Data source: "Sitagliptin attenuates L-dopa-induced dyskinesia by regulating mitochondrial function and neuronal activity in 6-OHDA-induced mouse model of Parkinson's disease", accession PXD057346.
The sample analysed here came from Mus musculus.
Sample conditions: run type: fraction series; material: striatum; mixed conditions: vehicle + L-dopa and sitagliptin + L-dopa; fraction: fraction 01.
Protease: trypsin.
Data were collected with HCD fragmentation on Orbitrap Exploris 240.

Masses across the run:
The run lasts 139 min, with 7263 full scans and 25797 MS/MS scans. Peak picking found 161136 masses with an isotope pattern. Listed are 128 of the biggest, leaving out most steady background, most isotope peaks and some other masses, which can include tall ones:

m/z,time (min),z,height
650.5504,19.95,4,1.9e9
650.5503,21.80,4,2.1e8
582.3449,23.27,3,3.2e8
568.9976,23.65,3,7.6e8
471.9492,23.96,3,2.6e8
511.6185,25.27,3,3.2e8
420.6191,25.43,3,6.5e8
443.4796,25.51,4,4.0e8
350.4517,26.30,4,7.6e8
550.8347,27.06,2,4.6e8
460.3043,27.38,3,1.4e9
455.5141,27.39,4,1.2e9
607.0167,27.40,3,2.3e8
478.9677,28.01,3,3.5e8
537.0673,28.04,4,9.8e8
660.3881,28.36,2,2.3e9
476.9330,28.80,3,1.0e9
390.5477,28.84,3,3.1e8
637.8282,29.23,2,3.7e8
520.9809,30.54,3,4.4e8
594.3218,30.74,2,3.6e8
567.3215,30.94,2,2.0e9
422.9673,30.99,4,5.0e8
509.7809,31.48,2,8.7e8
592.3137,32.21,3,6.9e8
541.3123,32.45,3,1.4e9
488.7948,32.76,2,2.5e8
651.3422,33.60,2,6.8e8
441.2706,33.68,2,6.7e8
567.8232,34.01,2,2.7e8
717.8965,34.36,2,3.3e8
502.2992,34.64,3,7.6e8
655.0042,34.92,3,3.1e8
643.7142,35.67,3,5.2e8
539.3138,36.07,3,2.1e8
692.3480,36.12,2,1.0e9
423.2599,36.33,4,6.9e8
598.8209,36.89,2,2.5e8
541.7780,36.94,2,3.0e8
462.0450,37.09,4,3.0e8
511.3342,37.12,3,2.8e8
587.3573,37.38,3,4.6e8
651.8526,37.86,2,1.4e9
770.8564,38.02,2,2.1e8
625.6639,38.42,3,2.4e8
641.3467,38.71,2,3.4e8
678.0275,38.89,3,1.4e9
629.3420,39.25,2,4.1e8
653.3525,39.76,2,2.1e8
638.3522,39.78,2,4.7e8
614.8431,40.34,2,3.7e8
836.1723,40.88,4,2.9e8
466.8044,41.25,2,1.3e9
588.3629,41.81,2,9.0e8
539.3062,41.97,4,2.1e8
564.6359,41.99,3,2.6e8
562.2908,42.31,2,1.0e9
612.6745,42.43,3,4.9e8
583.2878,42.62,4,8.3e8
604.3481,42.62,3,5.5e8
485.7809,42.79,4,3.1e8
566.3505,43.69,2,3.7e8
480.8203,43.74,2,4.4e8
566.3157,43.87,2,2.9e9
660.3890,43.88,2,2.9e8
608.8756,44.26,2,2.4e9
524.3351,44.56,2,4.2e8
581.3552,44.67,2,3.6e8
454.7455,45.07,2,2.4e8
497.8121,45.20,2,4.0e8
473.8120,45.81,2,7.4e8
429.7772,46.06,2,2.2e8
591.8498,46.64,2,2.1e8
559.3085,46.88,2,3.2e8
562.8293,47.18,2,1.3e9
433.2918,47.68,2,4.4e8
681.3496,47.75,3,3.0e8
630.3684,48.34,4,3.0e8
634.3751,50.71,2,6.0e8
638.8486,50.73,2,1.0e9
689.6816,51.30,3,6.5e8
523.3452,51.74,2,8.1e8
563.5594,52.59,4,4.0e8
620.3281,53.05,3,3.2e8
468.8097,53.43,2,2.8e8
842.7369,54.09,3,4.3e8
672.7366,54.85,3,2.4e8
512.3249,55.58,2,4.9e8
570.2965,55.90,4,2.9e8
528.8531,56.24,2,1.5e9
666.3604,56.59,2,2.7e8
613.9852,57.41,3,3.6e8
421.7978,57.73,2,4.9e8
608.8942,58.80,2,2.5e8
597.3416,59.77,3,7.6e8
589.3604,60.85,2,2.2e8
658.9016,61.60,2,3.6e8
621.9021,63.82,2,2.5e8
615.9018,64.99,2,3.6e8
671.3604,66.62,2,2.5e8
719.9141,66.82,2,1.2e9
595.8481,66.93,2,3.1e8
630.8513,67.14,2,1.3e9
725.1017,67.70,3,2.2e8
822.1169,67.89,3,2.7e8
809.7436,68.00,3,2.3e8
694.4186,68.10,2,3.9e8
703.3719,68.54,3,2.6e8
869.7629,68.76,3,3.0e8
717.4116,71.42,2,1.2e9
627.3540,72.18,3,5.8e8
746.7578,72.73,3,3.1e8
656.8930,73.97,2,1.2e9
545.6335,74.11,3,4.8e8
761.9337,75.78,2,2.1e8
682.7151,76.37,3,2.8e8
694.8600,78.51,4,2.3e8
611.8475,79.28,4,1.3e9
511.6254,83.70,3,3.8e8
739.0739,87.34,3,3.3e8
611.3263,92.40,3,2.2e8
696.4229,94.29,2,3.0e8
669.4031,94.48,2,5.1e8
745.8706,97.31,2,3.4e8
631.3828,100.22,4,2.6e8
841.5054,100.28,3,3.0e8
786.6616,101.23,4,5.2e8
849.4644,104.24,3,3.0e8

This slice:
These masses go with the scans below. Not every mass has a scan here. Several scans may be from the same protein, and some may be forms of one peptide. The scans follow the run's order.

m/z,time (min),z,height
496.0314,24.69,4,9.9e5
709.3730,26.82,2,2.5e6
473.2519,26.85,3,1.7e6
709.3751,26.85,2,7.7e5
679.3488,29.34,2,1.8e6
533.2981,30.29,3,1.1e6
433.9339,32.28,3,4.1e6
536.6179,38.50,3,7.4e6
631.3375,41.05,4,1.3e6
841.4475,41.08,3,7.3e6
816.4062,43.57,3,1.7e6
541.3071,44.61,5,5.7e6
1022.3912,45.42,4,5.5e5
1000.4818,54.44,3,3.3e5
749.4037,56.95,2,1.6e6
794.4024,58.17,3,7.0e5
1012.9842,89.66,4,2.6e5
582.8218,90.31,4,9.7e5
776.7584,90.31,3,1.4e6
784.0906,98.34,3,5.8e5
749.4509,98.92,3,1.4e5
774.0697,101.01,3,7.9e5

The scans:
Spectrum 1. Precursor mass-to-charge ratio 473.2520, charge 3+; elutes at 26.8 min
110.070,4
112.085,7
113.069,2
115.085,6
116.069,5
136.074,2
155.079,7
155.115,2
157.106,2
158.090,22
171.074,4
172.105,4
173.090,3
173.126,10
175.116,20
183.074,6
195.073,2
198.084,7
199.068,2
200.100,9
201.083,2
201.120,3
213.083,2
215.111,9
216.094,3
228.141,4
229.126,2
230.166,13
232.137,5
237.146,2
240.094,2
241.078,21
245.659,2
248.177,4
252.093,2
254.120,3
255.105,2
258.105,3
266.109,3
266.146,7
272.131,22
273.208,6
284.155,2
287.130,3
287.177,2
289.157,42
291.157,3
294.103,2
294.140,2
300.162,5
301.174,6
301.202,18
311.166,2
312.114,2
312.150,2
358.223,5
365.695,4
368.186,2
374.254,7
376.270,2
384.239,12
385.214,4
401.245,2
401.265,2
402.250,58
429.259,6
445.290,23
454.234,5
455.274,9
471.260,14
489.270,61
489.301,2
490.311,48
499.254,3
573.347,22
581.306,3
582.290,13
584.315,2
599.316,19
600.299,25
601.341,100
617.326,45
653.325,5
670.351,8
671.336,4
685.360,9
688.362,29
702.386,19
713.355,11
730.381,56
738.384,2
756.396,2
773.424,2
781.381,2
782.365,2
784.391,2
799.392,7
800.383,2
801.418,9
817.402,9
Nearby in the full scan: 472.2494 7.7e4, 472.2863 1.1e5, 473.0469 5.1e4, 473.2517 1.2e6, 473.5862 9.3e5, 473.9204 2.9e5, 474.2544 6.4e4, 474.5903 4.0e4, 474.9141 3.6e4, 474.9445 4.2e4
Fragment matches:
175.116,y1 +R
232.137,y2 +G
289.157,y3 +G
489.270,y5 +SL
617.326,y6 +Q
688.362,y7 +A
817.402,y8 +E
301.202,b1 +[TMT6plex]-A
402.250,b2 +T
601.341,b4 +AQ
730.381,b5 +E
801.418,b6 +A
157.106,y1-H2O
158.090,y1-NH3
215.111,y2-NH3
272.131,y3-NH3
385.214,y4-NH3
471.260,y5-H2O
599.316,y6-H2O
600.299,y6-NH3
300.162,y6-H2O 2+
670.351,y7-H2O
671.336,y7-NH3
799.392,y8-H2O
800.383,y8-NH3
384.239,b2-H2O
455.274,b3-H2O
584.315,b4-NH3
713.355,b5-NH3
784.391,b6-NH3
273.208,a1
374.254,a2
445.290,a3
573.347,a4
702.386,a5
773.424,a6
155.079,int. TA-H2O
172.105,int. AQ-CO
173.090,int. TA
173.126,int. SL-CO
183.074,int. EA-H2O
198.084,int. QS-H2O
200.100,int. AQ
201.083,int. EA
201.120,int. SL
216.094,int. QS
240.094,int. QE-H2O
258.105,int. QE
287.130,int. AQS
112.085,Imm-R-NH3
230.166,cleaved tag
Interpretation: [TMT6plex]-ATAQEAQSLGGR
Estimated probability: 0.99
Protein: Dehydrogenase/reductase SDR family member 1 (Dhrs1, Q99L04)

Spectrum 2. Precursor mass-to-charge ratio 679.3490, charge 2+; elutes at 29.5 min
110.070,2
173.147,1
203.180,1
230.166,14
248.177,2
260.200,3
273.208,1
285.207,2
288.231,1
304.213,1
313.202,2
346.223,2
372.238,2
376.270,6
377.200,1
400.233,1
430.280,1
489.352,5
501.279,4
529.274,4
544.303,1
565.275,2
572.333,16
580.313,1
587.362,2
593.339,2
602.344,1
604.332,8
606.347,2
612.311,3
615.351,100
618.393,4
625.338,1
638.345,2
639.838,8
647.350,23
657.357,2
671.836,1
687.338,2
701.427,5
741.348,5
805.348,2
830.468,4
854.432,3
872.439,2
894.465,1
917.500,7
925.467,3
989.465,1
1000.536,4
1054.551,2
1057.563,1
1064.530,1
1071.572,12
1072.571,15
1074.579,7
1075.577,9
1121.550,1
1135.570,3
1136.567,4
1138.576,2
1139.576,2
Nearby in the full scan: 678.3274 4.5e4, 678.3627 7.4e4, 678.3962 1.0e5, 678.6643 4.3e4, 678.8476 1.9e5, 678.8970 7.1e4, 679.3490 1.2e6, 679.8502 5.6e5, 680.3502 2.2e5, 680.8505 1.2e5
Fragment matches:
376.270,y1 +K[TMT6plex]
489.352,y2 +L
618.393,y3 +E
894.465,y5 +EM[Oxidation]
377.200,b1 +[TMT6plex]-M[Oxidation]
701.427,y4-CH4SO
830.468,y5-CH4SO
917.500,y6-CH4SO
400.233,b2-CH4SO
529.274,b3-CH4SO
805.348,b5-CH4SO
565.275,a3
647.350,parent-CH4SO 2+
230.166,cleaved tag
Interpretation: [TMT6plex]-M[Oxidation]SEM[Oxidation]ELK[TMT6plex]
Estimated probability: 0.90
Protein: Protein PRRC2C (Prrc2c, Q3TLH4)

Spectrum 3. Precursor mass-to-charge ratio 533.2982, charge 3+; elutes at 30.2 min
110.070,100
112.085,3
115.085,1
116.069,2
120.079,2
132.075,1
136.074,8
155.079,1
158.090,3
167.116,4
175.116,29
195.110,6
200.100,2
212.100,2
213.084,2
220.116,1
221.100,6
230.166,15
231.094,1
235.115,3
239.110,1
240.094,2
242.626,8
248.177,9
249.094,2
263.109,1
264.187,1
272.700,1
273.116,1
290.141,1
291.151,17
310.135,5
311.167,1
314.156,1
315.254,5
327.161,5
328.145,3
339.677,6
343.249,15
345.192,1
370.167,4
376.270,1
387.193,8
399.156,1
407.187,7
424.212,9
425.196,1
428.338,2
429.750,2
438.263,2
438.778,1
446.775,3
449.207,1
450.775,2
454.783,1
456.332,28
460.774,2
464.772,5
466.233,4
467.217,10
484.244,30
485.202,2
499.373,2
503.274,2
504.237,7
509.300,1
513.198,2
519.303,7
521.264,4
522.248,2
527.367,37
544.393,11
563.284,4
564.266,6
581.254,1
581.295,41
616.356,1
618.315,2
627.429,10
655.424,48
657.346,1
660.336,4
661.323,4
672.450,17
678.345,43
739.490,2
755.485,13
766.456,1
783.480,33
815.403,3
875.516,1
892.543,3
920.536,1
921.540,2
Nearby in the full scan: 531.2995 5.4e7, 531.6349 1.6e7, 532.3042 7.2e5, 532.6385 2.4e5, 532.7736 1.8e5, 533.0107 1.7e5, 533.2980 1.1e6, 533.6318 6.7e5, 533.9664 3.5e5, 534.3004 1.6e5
Fragment matches:
175.116,y1 +R
290.141,y2 +D
387.193,y3 +P
484.244,y4 +P
242.626,y4 2+
581.295,y5 +P
291.151,y5 2+
678.345,y6 +P
339.677,y6 2+
815.403,y7 +H
343.249,b1 +[TMT6plex]-L
456.332,b2 +L
527.367,b3 +A
655.424,b4 +Q
783.480,b5 +Q
920.536,b6 +H
460.774,b6 2+
509.300,b7 2+ +P
158.090,y1-NH3
273.116,y2-NH3
370.167,y3-NH3
466.233,y4-H2O
467.217,y4-NH3
563.284,y5-H2O
564.266,y5-NH3
660.336,y6-H2O
661.323,y6-NH3
766.456,b5-NH3
315.254,a1
428.338,a2
499.373,a3
627.429,a4
755.485,a5
892.543,a6
167.116,int. PP-CO
195.110,int. PP
200.100,int. AQ
213.084,int. PD
235.115,int. HP
310.135,int. PPD
407.187,int. PPPD
504.237,int. PPPPD
110.070,Imm-H
112.085,Imm-R-NH3
230.166,cleaved tag
Interpretation: [TMT6plex]-LLAQQHPPPPDR
Estimated probability: 0.99
Protein: Protein PRRC2C (Prrc2c, Q3TLH4)

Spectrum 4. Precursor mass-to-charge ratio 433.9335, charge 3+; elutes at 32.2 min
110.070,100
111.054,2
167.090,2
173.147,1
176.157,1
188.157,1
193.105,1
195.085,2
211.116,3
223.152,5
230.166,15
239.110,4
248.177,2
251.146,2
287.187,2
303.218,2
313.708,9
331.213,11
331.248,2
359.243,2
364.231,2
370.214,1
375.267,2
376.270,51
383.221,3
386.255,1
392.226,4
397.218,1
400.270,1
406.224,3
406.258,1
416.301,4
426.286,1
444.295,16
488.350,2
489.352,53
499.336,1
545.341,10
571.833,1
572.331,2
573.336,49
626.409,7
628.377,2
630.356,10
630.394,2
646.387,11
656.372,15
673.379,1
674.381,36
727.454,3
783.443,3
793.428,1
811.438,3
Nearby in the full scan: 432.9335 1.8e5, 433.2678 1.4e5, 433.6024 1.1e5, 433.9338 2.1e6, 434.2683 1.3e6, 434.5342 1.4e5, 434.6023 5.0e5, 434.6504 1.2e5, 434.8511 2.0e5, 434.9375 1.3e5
Fragment matches:
376.270,y1 +K[TMT6plex]
489.352,y2 +I
626.409,y3 +H
313.708,y3 2+
727.454,y4 +T
364.231,y4 2+
331.213,b1 +[TMT6plex]-T
444.295,b2 +L
573.336,b3 +E
674.381,b4 +T
811.438,b5 +H
406.224,b5 2+
359.243,y1-NH3
426.286,b2-H2O
656.372,b4-H2O
793.428,b5-H2O
397.218,b5-H2O 2+
303.218,a1
416.301,a2
545.341,a3
646.387,a4
783.443,a5
211.116,int. TH-CO
223.152,int. HI-CO
239.110,int. TH
251.146,int. HI
110.070,Imm-H
230.166,cleaved tag
Interpretation: [TMT6plex]-TLETHIK[TMT6plex]
Estimated probability: 0.99
Protein: Activity-dependent neuroprotector homeobox protein (Adnp, Q9Z103)

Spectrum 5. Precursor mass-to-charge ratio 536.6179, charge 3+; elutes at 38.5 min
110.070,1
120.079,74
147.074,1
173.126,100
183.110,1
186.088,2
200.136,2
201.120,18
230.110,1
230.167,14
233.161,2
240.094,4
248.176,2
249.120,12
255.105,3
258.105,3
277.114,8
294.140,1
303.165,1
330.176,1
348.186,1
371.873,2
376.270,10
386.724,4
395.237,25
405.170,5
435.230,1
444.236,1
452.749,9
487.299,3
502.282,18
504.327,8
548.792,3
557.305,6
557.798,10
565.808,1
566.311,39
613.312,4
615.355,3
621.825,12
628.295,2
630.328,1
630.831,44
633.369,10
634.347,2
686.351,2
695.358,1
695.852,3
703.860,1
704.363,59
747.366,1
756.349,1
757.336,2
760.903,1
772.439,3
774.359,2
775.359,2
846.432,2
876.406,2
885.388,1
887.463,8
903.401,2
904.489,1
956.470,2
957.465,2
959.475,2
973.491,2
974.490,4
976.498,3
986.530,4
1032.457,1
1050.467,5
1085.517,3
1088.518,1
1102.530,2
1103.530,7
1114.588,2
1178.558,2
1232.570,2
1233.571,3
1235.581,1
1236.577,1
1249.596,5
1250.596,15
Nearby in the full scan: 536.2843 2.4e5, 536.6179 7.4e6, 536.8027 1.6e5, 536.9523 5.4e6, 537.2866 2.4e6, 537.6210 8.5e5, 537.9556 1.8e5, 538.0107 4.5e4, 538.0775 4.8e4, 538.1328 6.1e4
Fragment matches:
376.270,y1 +K[TMT6plex]
504.327,y2 +Q
633.369,y3 +E
395.237,y4 2+ +R
904.489,y5 +D
452.749,y5 2+
502.282,y6 2+ +V
566.311,y7 2+ +Q
630.831,y8 2+ +E
760.903,y10 2+ +LF
201.120,b2 +SL
348.186,b3 +F
1232.570,b10
487.299,y2-NH3
615.355,y3-H2O
772.439,y4-NH3
386.724,y4-NH3 2+
887.463,y5-NH3
444.236,y5-NH3 2+
986.530,y6-NH3
1114.588,y7-NH3
557.305,y7-H2O 2+
557.798,y7-NH3 2+
621.825,y8-H2O 2+
695.358,y9-H2O 2+
695.852,y9-NH3 2+
183.110,b2-H2O
330.176,b3-H2O
957.465,b8-H2O
173.126,a2
230.110,int. EQ-CO
240.094,int. EQ-H2O
249.120,int. FE-CO
258.105,int. EQ
277.114,int. FE
405.170,int. FEQ
120.079,Imm-F
230.167,cleaved tag
1233.571,b10 isotope
Interpretation: SLFEQVDREQK[TMT6plex]
Estimated probability: 0.99
Protein: Dehydrogenase/reductase SDR family member 1 (Dhrs1, Q99L04)

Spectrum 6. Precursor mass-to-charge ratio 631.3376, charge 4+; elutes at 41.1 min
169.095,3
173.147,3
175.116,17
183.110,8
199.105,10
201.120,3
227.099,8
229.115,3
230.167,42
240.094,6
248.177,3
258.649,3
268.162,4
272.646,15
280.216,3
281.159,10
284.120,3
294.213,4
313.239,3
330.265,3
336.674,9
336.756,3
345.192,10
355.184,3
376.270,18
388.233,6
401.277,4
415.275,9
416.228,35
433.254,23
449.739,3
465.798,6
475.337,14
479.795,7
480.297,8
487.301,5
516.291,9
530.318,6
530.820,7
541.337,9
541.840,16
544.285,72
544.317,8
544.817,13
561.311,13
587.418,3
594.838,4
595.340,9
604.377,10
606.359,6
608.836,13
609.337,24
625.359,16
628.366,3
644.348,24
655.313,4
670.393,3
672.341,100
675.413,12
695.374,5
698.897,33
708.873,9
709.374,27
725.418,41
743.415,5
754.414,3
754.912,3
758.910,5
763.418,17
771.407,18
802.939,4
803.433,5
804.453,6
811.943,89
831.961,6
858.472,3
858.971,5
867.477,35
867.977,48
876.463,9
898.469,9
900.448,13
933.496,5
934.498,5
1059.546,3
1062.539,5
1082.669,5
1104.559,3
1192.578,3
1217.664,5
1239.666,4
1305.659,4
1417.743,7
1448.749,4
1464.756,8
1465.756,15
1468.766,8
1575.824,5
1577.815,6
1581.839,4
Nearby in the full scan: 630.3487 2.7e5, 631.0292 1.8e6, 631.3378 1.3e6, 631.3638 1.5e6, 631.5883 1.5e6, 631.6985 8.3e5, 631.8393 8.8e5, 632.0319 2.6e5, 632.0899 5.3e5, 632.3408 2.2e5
Fragment matches:
175.116,y1 +R
541.337,y5
628.366,y6 +S
725.418,y7 +P
1082.669,y8 +K[TMT6plex]
541.840,y8 2+
606.359,y9 2+ +E
670.393,y10 2+ +Q
698.897,y11 2+ +G
763.418,y12 2+ +E
811.943,y13 2+ +P
876.463,y14 2+ +E
345.192,b1 +[TMT6plex]-D
416.228,b2 +A
544.285,b3 +Q
672.341,b4 +Q
771.407,b5 +V
900.448,b6 +E
754.414,y12-H2O 2+
754.912,y12-NH3 2+
802.939,y13-H2O 2+
803.433,y13-NH3 2+
655.313,b4-NH3
388.233,a2
516.291,a3
644.348,a4
743.415,a5
169.095,int. PA
199.105,int. EP-CO
201.120,int. VE-CO
227.099,int. EP
229.115,int. VE
268.162,int. PAV
284.120,int. PEG
487.301,int. EK[TMT6plex]
898.469,int. PEGQEK[TMT6plex]
230.167,cleaved tag
Interpretation: [TMT6plex]-DAQQVEPEGQEK[TMT6plex]PSPAVVR
Estimated probability: 0.99
Protein: Protein PRRC2C (Prrc2c, Q3TLH4)
Probably mixed in: [TMT6plex]-K[TMT6plex]LEEEEAEVK[TMT6plex], charge 3, m/z 631.03; its peaks: y1 376.270, y2 475.337, y3 604.377, y4 675.413, y5 804.453, y6 933.496, y7 1062.539

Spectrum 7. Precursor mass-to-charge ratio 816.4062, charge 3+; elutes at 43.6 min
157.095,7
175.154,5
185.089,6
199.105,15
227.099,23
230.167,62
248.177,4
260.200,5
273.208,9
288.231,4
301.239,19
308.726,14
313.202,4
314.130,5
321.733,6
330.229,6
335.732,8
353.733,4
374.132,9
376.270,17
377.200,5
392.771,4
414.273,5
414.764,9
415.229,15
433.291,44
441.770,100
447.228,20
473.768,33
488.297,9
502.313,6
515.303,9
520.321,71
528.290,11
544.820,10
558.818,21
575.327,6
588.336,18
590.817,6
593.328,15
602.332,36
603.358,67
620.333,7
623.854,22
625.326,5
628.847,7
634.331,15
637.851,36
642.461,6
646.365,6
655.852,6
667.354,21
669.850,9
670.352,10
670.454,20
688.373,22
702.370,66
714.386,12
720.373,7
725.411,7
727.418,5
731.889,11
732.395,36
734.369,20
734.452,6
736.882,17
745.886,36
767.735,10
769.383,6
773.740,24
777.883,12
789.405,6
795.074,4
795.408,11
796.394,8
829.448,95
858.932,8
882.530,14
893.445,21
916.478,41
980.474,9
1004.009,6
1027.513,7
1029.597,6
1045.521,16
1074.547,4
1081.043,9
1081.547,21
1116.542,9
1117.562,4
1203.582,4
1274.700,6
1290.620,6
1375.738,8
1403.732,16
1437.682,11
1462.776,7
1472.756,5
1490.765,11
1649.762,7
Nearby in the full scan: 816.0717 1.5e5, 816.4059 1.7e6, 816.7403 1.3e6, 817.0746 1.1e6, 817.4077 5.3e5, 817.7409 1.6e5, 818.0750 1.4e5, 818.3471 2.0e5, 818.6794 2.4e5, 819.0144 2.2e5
Fragment matches:
376.270,y1 +K[TMT6plex]
433.291,y2 +G
520.321,y3 +S
667.354,y4 +M[Oxidation]
796.394,y5 +E
893.445,y6 +P
447.228,y6 2+
980.474,y7 +S
377.200,b1 +[TMT6plex]-M[Oxidation]
734.452,b2 +K[TMT6plex]
473.768,b4 2+ +PD
590.817,b6 2+ +FS
634.331,b7 2+ +S
669.850,b8 2+ +A
734.369,b9 2+ +E
777.883,b10 2+ +S
502.313,y3-H2O
603.358,y4-CH4SO
732.395,y5-CH4SO
829.448,y6-CH4SO
415.229,y6-CH4SO 2+
916.478,y7-CH4SO
1045.521,y8-CH4SO
1203.582,y10-CH4SO
1290.620,y11-CH4SO
1437.682,y12-CH4SO
1649.762,y14-CH4SO
670.454,b2-CH4SO
882.530,b4-CH4SO
1029.597,b5-CH4SO
625.326,b7-H2O 2+
1274.700,b8-CH4SO
1403.732,b9-CH4SO
1490.765,b10-CH4SO
795.074,parent-CH4SO 3+
314.130,int. ESP
374.132,int. PEM[Oxidation]
230.167,cleaved tag
670.352,b8 2+ isotope
795.408,parent-CH4SO 3+ isotope
Interpretation: [TMT6plex]-M[Oxidation]K[TMT6plex]PDFSSAESPEM[Oxidation]SGK[TMT6plex]
Estimated probability: 0.99
Protein: Dehydrogenase/reductase SDR family member 1 (Dhrs1, Q99L04)

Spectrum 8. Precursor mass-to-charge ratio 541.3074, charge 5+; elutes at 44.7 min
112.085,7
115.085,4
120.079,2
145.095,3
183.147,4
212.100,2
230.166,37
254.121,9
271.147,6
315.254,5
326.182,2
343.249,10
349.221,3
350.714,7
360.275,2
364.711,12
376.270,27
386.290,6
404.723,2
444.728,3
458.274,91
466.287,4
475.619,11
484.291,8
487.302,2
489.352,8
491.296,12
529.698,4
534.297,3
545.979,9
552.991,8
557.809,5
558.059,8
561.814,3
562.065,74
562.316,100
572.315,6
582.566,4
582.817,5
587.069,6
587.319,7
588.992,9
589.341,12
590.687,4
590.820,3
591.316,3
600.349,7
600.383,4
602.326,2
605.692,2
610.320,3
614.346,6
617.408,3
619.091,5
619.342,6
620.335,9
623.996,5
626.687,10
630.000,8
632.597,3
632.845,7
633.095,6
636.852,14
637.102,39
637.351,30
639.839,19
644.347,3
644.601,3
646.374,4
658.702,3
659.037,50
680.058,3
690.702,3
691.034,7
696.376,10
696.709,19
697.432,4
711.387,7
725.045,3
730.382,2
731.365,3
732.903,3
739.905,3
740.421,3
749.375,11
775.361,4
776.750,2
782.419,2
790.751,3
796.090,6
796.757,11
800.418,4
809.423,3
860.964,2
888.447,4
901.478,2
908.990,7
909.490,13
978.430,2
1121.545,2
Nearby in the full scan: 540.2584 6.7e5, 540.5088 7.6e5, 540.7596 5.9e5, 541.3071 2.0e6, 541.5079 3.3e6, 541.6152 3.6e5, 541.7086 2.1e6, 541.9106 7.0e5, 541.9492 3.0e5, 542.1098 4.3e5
Fragment matches:
376.270,y1 +K[TMT6plex]
491.296,y2 +D
620.335,y3 +E
749.375,y4 +E
591.316,y7 2+ +YIR
639.839,y8 2+ +P
545.979,y9 3+ +K[TMT6plex]
588.992,y10 3+ +E
626.687,y11 3+ +L
659.037,y12 3+ +P
343.249,b1 +[TMT6plex]-I
458.274,b2 +D
572.315,b3 +N
364.711,b4 2+ +R
534.297,b7 2+ +PLE
475.619,b8 3+ +K[TMT6plex]
602.326,y3-H2O
731.365,y4-H2O
888.447,y5-NH3
444.728,y5-NH3 2+
711.387,b4-NH3
404.723,b5-NH3 2+
315.254,a1
600.383,int. LEK[TMT6plex]
697.432,int. PLEK[TMT6plex]
112.085,Imm-R-NH3
230.166,cleaved tag
Interpretation: [TMT6plex]-IDNRPLEK[TMT6plex]PYIREEDK[TMT6plex]
Estimated probability: 0.99
Protein: Protein PRRC2C (Prrc2c, Q3TLH4)

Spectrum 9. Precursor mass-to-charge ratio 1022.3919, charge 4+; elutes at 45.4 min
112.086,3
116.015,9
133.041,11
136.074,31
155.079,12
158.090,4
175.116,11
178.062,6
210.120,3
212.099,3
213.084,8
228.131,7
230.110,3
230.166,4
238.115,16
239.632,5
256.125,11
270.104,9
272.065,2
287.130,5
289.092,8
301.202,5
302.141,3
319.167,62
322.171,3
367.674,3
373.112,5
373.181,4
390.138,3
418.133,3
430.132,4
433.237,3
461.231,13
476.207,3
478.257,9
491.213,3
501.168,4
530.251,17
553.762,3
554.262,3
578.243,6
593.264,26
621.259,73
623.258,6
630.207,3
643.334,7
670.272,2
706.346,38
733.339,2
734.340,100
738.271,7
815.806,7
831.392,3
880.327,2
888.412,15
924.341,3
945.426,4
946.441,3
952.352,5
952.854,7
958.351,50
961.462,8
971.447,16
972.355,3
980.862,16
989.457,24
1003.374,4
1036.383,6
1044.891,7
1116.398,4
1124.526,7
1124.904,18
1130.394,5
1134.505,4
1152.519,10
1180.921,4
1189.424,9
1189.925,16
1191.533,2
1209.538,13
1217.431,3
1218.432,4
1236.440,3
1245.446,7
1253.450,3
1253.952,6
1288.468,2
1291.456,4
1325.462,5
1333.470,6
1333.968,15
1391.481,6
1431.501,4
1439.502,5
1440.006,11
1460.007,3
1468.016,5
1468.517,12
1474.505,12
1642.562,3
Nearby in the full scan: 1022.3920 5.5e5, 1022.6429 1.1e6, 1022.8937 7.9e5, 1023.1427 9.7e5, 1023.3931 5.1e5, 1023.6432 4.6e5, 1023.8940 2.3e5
Fragment matches:
175.116,y1 +R
319.167,y3 +GS
491.213,y5 +GD
578.243,y6 +S
738.271,y7 +C[Carbamidomethyl]
958.351,y9 +GY
1130.394,y11 +GN[Deamidated]
1217.431,y12 +S
1474.505,y14 +PC[Carbamidomethyl]
815.806,y15 2+ +R
880.327,y16 2+ +E
952.352,y18 2+ +GS
980.862,y19 2+ +G
1044.891,y20 2+ +Q
1124.904,y21 2+ +C[Carbamidomethyl]
1189.424,y22 2+ +E
1253.450,y23 2+ +Q
1333.470,y24 2+ +C[Carbamidomethyl]
1439.502,y26 2+ +PD
1468.016,y27 2+ +G
301.202,b1 +[TMT6plex]-A
461.231,b2 +C[Carbamidomethyl]
621.259,b3 +C[Carbamidomethyl]
734.340,b4 +L
831.392,b5 +P
888.412,b6 +G
989.457,b7 +T
1152.519,b8 +Y
1209.538,b9 +G
158.090,y1-NH3
302.141,y3-NH3
972.355,y19-NH3 2+
1036.383,y20-NH3 2+
1116.398,y21-NH3 2+
1180.921,y22-NH3 2+
971.447,b7-H2O
1134.505,b8-H2O
1191.533,b9-H2O
433.237,a2
593.264,a3
706.346,a4
961.462,a7
1124.526,a8
155.079,int. PG
213.084,int. PD
238.115,int. PGT-H2O
256.125,int. PGT
270.104,int. GPD
289.092,int. C[Carbamidomethyl]Q
373.112,int. PDC[Carbamidomethyl]
418.133,int. C[Carbamidomethyl]QE
430.132,int. GPDC[Carbamidomethyl]
476.207,int. PGTYG
501.168,int. PDC[Carbamidomethyl]Q
630.207,int. PDC[Carbamidomethyl]QE
112.086,Imm-R-NH3
133.041,Imm-C(cam)
136.074,Imm-Y
230.166,cleaved tag
952.854,y18 2+ isotope
1189.925,y22 2+ isotope
1218.432,y12 isotope
1253.952,y23 2+ isotope
1333.968,y24 2+ isotope
1440.006,y26 2+ isotope
1468.517,y27 2+ isotope
Interpretation: [TMT6plex]-AC[Carbamidomethyl]C[Carbamidomethyl]LPGTYGPDC[Carbamidomethyl]QEC[Carbamidomethyl]QGGSERPC[Carbamidomethyl]SGN[Deamidated]GYC[Carbamidomethyl]SGDGSR
Estimated probability: 0.99
Protein: Protein disulfide isomerase Creld2 (Creld2, Q9CYA0)

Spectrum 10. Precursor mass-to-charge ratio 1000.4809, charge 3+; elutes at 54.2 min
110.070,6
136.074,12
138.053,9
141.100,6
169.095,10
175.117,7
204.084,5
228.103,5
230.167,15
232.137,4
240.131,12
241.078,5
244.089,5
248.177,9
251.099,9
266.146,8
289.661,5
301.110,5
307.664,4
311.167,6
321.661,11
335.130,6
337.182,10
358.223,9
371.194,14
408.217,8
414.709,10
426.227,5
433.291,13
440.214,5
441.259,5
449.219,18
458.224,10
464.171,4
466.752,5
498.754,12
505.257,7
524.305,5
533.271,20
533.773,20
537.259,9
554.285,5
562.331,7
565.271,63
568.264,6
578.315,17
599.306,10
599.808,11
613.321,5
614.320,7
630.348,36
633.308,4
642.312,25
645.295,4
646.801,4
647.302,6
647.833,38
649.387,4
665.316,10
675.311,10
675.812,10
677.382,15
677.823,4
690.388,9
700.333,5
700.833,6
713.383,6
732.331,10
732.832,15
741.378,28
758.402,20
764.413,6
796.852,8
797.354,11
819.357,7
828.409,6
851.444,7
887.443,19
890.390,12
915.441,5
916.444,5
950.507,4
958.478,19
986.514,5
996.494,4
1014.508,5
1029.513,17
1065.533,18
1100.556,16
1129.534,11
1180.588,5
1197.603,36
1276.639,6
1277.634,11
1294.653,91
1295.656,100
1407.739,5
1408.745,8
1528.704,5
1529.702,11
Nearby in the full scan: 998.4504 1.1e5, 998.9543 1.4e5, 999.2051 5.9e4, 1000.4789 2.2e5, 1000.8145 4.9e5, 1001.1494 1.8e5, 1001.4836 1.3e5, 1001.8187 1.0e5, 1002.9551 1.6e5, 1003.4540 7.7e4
Fragment matches:
175.117,y1 +R
232.137,y2 +G
630.348,y6
758.402,y7 +Q
887.443,y8 +E
958.478,y9 +A
1029.513,y10 +A
1100.556,y11 +A
1197.603,y12 +P
599.306,y12 2+
1294.653,y13 +P
647.833,y13 2+
1407.739,y14 +L
358.223,b1 +[TMT6plex]-Q
505.257,b2 +M[Oxidation]
642.312,b3 +H
321.661,b3 2+
741.378,b4 +V
371.194,b4 2+
828.409,b5 +S
414.709,b5 2+
915.441,b6 +S
458.224,b6 2+
1014.508,b7 +V
1129.534,b8 +D
565.271,b8 2+
646.801,b9 2+ +Y
675.311,b10 2+ +G
732.331,b11 2+ +N
796.852,b12 2+ +E
613.321,y6-NH3
1276.639,y13-H2O
1277.634,y13-NH3
441.259,b2-CH4SO
578.315,b3-CH4SO
677.382,b4-CH4SO
764.413,b5-CH4SO
851.444,b6-CH4SO
449.219,b6-H2O 2+
950.507,b7-CH4SO
996.494,b7-H2O
498.754,b7-H2O 2+
1065.533,b8-CH4SO
1528.704,b12-CH4SO
614.320,a3
713.383,a4
986.514,a7
141.100,int. PA-CO
169.095,int. PA
240.131,int. PAA
244.089,int. NE
266.146,int. PPA
301.110,int. GNE
311.167,int. PAAA
335.130,int. YGN
337.182,int. PPAA
408.217,int. PPAAA
464.171,int. YGNE
537.259,int. PPAAAE
568.264,int. PAAAEQ
110.070,Imm-H
136.074,Imm-Y
230.167,cleaved tag
599.808,y12 2+ isotope
647.302,b9 2+ isotope
675.812,b10 2+ isotope
732.832,b11 2+ isotope
797.354,b12 2+ isotope
916.444,b6 isotope
1295.656,y13 isotope
1408.745,y14 isotope
Interpretation: [TMT6plex]-QM[Oxidation]HVSSVDYGNELPPAAAEQPTSIGR
Estimated probability: 0.99
Protein: Synaptotagmin-6 (Syt6, Q9R0N8)

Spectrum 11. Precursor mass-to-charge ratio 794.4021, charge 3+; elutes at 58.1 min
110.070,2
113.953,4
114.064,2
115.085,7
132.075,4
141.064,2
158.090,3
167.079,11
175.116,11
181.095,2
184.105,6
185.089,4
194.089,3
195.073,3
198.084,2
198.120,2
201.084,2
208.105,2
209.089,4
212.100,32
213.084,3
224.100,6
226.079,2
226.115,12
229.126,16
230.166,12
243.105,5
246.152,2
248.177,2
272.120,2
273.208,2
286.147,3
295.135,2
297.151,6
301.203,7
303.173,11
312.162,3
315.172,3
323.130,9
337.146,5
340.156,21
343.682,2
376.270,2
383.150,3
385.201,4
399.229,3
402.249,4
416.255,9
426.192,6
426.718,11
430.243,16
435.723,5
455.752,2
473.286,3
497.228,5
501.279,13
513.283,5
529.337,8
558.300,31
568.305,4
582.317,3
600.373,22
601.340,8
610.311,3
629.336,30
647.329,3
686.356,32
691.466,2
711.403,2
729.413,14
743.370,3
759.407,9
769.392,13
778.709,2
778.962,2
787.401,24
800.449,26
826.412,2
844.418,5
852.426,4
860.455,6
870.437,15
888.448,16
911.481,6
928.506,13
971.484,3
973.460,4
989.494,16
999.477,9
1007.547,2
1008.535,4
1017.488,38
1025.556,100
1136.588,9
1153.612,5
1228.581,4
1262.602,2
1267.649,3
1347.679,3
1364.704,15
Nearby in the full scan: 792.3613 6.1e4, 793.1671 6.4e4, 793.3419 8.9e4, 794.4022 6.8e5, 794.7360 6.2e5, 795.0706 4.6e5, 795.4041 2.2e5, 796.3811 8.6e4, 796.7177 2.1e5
Fragment matches:
175.116,y1 +R
246.152,y2 +A
303.173,y3 +G
416.255,y4 +L
529.337,y5 +L
600.373,y6 +A
729.413,y7 +E
800.449,y8 +A
928.506,y9 +Q
1025.556,y10 +P
513.283,y10 2+
1153.612,y11 +Q
1267.649,y12 +N
1364.704,y13 +P
301.203,b1 +[TMT6plex]-A
430.243,b2 +E
501.279,b3 +A
558.300,b4 +G
629.336,b5 +A
686.356,b6 +G
787.401,b7 +T
888.448,b8 +T
1017.488,b9 +E
1228.581,b11 +PN
158.090,y1-NH3
229.126,y2-NH3
286.147,y3-NH3
399.229,y4-NH3
711.403,y7-H2O
911.481,y9-NH3
455.752,y9-H2O 2+
1007.547,y10-H2O
1008.535,y10-NH3
1136.588,y11-NH3
568.305,y11-H2O 2+
1347.679,y13-NH3
769.392,b7-H2O
870.437,b8-H2O
999.477,b9-H2O
273.208,a1
402.249,a2
473.286,a3
601.340,a5
759.407,a7
860.455,a8
989.494,a9
184.105,int. PN-CO
198.120,int. QP-CO
201.084,int. EA
212.100,int. PN
226.115,int. QP
243.105,int. NQ
272.120,int. AEA
297.151,int. PQA
340.156,int. PNQ
385.201,int. AEAL
426.192,int. PQAE
497.228,int. PQAEA
610.311,int. PQAEAL
230.166,cleaved tag
Interpretation: [TMT6plex]-AEAGAGTTEPNQPQAEALLGAR
Estimated probability: 0.99
Protein: Armadillo repeat containing, X-linked 4 (Armcx4, E9PWM3)

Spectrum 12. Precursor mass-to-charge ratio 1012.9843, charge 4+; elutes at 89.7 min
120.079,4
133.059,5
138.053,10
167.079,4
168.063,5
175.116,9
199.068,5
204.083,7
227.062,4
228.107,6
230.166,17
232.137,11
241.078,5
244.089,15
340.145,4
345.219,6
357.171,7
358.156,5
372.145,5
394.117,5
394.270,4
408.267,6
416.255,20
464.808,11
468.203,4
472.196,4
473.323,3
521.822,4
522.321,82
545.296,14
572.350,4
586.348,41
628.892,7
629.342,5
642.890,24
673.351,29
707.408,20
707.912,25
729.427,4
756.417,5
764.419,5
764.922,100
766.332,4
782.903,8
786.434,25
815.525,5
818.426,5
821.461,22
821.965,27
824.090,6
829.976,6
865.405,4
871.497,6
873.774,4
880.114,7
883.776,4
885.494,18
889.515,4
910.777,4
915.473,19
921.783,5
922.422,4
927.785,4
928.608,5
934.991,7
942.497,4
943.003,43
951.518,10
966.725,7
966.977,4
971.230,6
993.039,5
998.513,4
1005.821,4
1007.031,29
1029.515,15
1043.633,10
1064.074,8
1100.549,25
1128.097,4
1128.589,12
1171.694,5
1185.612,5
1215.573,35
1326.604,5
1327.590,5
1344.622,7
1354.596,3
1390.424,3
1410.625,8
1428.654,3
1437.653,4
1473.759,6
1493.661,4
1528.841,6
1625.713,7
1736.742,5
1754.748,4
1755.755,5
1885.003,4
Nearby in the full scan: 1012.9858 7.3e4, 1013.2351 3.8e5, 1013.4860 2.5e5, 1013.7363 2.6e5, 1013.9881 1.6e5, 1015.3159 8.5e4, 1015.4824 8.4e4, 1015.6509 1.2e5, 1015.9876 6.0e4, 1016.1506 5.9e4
Fragment matches: none made
Interpretation: unknown

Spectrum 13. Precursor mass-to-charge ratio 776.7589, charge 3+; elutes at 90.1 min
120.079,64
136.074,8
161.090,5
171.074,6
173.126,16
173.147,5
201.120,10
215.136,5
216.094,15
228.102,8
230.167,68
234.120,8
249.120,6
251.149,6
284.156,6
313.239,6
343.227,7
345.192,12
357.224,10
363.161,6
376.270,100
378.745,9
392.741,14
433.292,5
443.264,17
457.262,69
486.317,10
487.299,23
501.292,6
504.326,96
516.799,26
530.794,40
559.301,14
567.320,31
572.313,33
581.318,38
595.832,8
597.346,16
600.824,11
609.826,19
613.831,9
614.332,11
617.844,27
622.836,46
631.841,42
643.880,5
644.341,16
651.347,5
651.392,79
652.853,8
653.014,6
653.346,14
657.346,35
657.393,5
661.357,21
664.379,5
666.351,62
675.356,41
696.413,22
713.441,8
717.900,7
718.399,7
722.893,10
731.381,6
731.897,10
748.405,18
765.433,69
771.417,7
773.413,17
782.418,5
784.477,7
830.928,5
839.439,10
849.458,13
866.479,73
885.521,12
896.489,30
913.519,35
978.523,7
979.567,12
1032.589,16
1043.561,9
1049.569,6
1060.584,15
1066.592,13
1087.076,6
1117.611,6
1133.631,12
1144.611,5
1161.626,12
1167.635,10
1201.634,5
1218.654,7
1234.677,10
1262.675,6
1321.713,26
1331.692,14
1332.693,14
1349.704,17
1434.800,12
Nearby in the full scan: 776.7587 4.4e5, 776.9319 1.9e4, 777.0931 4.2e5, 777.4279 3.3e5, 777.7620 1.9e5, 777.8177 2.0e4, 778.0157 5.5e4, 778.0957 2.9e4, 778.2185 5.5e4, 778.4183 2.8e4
Fragment matches:
376.270,y1 +K[TMT6plex]
504.326,y2 +Q
651.392,y3 +F
765.433,y4 +N
866.479,y5 +T
979.567,y6 +L
1066.592,y7 +S
1167.635,y8 +T
345.192,b1 +[TMT6plex]-D
501.292,b2 +R
251.149,b2 2+
713.441,b4 +LV
357.224,b4 2+
784.477,b5 +A
392.741,b5 2+
913.519,b6 +E
457.262,b6 2+
1060.584,b7 +F
530.794,b7 2+
1161.626,b8 +T
581.318,b8 2+
1262.675,b9 +T
631.841,b9 2+
1349.704,b10 +S
675.356,b10 2+
731.897,b11 2+ +L
782.418,b12 2+ +T
839.439,b13 2+ +N
486.317,y2-H2O
487.299,y2-NH3
748.405,y4-NH3
849.458,y5-NH3
1049.569,y7-NH3
597.346,b3-NH3
696.413,b4-NH3
896.489,b6-NH3
1043.561,b7-NH3
1144.611,b8-NH3
572.313,b8-H2O 2+
622.836,b9-H2O 2+
1331.692,b10-H2O
666.351,b10-H2O 2+
722.893,b11-H2O 2+
773.413,b12-H2O 2+
830.928,b13-NH3 2+
885.521,a6
1032.589,a7
1133.631,a8
1234.677,a9
1321.713,a10
173.126,int. SL-CO
201.120,int. SL
215.136,int. LT
216.094,int. TN
249.120,int. FT
363.161,int. TNF
120.079,Imm-F
230.167,cleaved tag
1332.693,b10-H2O isotope
Interpretation: [TMT6plex]-DRLVAEFTTSLTNFQK[TMT6plex]
Estimated probability: 0.99
Protein: Syntaxin-7 (Stx7, O70439)

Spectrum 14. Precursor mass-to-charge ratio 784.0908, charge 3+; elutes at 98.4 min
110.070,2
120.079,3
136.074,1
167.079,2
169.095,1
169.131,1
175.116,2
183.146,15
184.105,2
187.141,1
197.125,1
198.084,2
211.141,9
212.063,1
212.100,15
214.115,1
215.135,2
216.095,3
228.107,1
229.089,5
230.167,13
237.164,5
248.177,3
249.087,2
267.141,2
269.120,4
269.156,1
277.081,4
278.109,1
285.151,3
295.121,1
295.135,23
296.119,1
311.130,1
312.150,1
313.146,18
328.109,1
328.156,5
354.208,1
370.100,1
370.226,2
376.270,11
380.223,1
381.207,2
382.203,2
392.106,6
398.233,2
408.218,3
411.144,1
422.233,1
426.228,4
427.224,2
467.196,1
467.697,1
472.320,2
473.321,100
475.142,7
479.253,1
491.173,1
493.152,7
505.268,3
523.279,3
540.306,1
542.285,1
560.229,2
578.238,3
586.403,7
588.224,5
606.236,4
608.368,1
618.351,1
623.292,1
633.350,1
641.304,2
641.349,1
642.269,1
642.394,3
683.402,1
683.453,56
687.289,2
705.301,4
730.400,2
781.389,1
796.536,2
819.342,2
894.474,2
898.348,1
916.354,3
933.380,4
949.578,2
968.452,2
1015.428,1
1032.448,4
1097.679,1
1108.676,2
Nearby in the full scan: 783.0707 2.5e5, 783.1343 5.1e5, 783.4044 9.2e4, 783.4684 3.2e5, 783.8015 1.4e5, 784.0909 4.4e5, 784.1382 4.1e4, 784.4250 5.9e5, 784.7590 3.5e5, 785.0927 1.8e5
Fragment matches:
376.270,y1 +K[TMT6plex]
473.321,y2 +P
237.164,y2 2+
586.403,y3 +L
683.453,y4 +P
796.536,y5 +L
1108.676,y8 +PNT
277.081,b2 +M[Oxidation]E
392.106,b3 +D
493.152,b4 +T
606.236,b5 +L
705.301,b6 +V
819.342,b7 +N
933.380,b8 +N
1032.448,b9 +V
328.109,b3-CH4SO
475.142,b4-H2O
588.224,b5-H2O
641.304,b6-CH4SO
687.289,b6-H2O
916.354,b8-NH3
968.452,b9-CH4SO
1015.428,b9-NH3
249.087,a2
578.238,a5
169.131,int. VP-CO
183.146,int. PL-CO
184.105,int. PN-CO
187.141,int. TL-CO
197.125,int. VP
198.084,int. NT-H2O
211.141,int. PL
212.100,int. PN
214.115,int. VN
215.135,int. TL
216.095,int. NT
229.089,int. NN
295.135,int. PNT-H2O
313.146,int. PNT
328.156,int. VNN
422.233,int. PLPN
426.228,int. LPNT
427.224,int. VNNV
523.279,int. PLPNT
230.167,cleaved tag
Interpretation: M[Oxidation]EDTLVNNVPLPNTLPLPK[TMT6plex]
Estimated probability: 0.99
Protein: Protein PRRC2C (Prrc2c, Q3TLH4)

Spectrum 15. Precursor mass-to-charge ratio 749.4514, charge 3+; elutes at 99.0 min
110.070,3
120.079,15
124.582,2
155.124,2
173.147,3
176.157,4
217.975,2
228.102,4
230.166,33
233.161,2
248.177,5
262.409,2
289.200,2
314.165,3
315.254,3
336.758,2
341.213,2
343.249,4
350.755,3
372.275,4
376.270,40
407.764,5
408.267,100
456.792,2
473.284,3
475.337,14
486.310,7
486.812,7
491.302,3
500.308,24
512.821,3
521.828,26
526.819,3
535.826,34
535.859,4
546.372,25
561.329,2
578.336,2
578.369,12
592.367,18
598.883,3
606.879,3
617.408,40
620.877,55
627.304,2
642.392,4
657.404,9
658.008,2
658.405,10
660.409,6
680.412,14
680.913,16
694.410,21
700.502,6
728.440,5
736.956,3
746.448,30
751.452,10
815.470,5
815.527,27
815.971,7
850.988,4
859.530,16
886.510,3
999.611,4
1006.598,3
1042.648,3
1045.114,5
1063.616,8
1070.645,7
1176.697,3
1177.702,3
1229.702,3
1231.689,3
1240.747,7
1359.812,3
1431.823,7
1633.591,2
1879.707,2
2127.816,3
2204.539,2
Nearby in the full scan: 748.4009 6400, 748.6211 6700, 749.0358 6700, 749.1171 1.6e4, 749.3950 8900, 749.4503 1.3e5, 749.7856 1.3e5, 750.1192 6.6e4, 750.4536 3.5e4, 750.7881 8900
Fragment matches:
376.270,y1 +K[TMT6plex]
475.337,y2 +V
546.372,y3 +A
617.408,y4 +A
746.448,y5 +E
859.530,y6 +L
1006.598,y7 +F
1063.616,y8 +G
1176.697,y9 +L
1431.823,y12 +PSA
343.249,b1 +[TMT6plex]-L
700.502,b2 +K[TMT6plex]
350.755,b2 2+
815.527,b3 +D
408.267,b3 2+
456.792,b4 2+ +P
999.611,b5 +S
500.308,b5 2+
1070.645,b6 +A
535.826,b6 2+
592.367,b7 2+ +L
1240.747,b8 +G
620.877,b8 2+
694.410,b9 2+ +F
815.470,b11 2+ +LE
850.988,b12 2+ +A
886.510,b13 2+ +A
728.440,y5-H2O
491.302,b5-H2O 2+
526.819,b6-H2O 2+
315.254,a1
1042.648,a6
314.165,int. LEA
473.284,int. K[TMT6plex]D
120.079,Imm-F
230.166,cleaved tag
815.971,b11 2+ isotope
1177.702,y9 isotope
Interpretation: [TMT6plex]-LK[TMT6plex]DPSALGFLEAAVK[TMT6plex]
Estimated probability: 0.99
Protein: Synaptotagmin-6 (Syt6, Q9R0N8)

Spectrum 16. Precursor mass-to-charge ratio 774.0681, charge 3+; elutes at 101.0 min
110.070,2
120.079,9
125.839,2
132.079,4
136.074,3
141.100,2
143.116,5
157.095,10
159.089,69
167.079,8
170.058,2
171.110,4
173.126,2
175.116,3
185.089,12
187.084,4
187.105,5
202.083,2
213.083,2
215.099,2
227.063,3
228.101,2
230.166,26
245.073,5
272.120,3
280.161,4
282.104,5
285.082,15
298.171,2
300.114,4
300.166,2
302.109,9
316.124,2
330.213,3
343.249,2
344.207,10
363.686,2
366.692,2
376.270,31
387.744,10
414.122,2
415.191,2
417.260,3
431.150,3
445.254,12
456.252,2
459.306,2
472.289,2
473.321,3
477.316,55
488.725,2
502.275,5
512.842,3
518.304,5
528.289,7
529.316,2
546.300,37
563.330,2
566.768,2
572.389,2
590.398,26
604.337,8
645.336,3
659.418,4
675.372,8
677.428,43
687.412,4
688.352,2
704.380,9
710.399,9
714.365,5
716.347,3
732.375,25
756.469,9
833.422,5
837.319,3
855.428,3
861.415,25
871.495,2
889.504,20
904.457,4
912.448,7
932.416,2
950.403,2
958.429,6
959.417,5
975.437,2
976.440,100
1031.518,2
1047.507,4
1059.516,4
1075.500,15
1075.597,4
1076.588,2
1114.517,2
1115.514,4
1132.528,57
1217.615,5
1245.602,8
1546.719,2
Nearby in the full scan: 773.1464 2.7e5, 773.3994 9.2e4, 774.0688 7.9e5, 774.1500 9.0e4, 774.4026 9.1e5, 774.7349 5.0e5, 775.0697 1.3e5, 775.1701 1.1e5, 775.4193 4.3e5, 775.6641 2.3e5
Fragment matches:
376.270,y1 +K[TMT6plex]
477.316,y2 +T
590.398,y3 +L
677.428,y4 +S
387.744,y5 2+ +P
889.504,y6 +D
344.207,b1 +[TMT6plex]-N
445.254,b2 +T
546.300,b3 +T
732.375,b4 +W
861.415,b5 +E
976.440,b6 +D
1075.500,b7 +V
1132.528,b8 +G
1245.602,b9 +L
1546.719,b11 +WD
459.306,y2-H2O
572.389,y3-H2O
659.418,y4-H2O
330.213,y4-H2O 2+
756.469,y5-H2O
871.495,y6-H2O
528.289,b3-H2O
714.365,b4-H2O
958.429,b6-H2O
959.417,b6-NH3
1114.517,b8-H2O
417.260,a2
518.304,a3
704.380,a4
833.422,a5
1047.507,a7
1217.615,a9
143.116,int. GL-CO
157.095,int. VG
167.079,int. PS-H2O
171.110,int. GL
185.089,int. PS
187.105,int. DV-CO
213.083,int. DP
215.099,int. DV
227.063,int. ED-H2O
245.073,int. ED
272.120,int. DVG
280.161,int. PSL-H2O
282.104,int. DPS-H2O
298.171,int. PSL
300.114,int. DPS
300.166,int. LW
302.109,int. WD
316.124,int. WE
415.191,int. LWD
431.150,int. WED
456.252,int. VGLW
159.089,Imm-W
230.166,cleaved tag
Interpretation: [TMT6plex]-NTTWEDVGLWDPSLTK[TMT6plex]
Estimated probability: 0.99
Protein: Activity-dependent neuroprotector homeobox protein (Adnp, Q9Z103)

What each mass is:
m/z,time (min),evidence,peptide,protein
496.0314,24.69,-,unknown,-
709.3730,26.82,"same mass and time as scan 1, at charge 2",[TMT6plex]-ATAQEAQSLGGR,Dhrs1
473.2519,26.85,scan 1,[TMT6plex]-ATAQEAQSLGGR,Dhrs1
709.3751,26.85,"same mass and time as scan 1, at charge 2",[TMT6plex]-ATAQEAQSLGGR,Dhrs1
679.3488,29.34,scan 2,[TMT6plex]-M[Oxidation]SEM[Oxidation]ELK[TMT6plex],Prrc2c
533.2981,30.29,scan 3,[TMT6plex]-LLAQQHPPPPDR,Prrc2c
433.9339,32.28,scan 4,[TMT6plex]-TLETHIK[TMT6plex],Adnp
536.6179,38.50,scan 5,SLFEQVDREQK[TMT6plex],Dhrs1
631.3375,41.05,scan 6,[TMT6plex]-DAQQVEPEGQEK[TMT6plex]PSPAVVR,Prrc2c
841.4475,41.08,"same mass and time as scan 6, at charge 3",[TMT6plex]-DAQQVEPEGQEK[TMT6plex]PSPAVVR,Prrc2c
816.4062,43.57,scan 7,[TMT6plex]-M[Oxidation]K[TMT6plex]PDFSSAESPEM[Oxidation]SGK[TMT6plex],Dhrs1
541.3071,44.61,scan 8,[TMT6plex]-IDNRPLEK[TMT6plex]PYIREEDK[TMT6plex],Prrc2c
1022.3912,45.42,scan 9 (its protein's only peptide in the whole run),[TMT6plex]-AC[Carbamidomethyl]C[Carbamidomethyl]LPGTYGPDC[Carbamidomethyl]QEC[Carbamidomethyl]QGGSERPC[Carbamidomethyl]SGN[Deamidated]GYC[Carbamidomethyl]SGDGSR,Creld2 (rests on one peptide)
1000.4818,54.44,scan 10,[TMT6plex]-QM[Oxidation]HVSSVDYGNELPPAAAEQPTSIGR,Syt6
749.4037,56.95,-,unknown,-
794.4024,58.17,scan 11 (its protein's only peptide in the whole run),[TMT6plex]-AEAGAGTTEPNQPQAEALLGAR,Armcx4 (rests on one peptide)
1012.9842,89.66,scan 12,unknown,-
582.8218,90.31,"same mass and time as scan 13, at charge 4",[TMT6plex]-DRLVAEFTTSLTNFQK[TMT6plex],Stx7
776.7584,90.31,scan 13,[TMT6plex]-DRLVAEFTTSLTNFQK[TMT6plex],Stx7
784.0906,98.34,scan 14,M[Oxidation]EDTLVNNVPLPNTLPLPK[TMT6plex],Prrc2c
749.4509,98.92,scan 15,[TMT6plex]-LK[TMT6plex]DPSALGFLEAAVK[TMT6plex],Syt6
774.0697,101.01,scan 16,[TMT6plex]-NTTWEDVGLWDPSLTK[TMT6plex],Adnp

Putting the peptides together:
- Scans 1, 5 and 7: 3 peptides of Dehydrogenase/reductase SDR family member 1 (Dhrs1, Q99L04). These scans cover residues 46-57, 73-83 and 219-234 of its 313 residues.
- Scans 2, 3, 6, 8 and 14: 5 peptides of Protein PRRC2C (Prrc2c, Q3TLH4). These scans cover residues 413-424, 1286-1301, 2082-2100, 2160-2178 and 2607-2613 of its 2846 residues.
- Scans 4 and 16: 2 peptides of Activity-dependent neuroprotector homeobox protein (Adnp, Q9Z103). These scans cover residues 50-65 and 120-126 of its 1108 residues.
- Scans 10 and 15: 2 peptides of Synaptotagmin-6 (Syt6, Q9R0N8). These scans cover residues 119-133 and 182-207 of its 511 residues.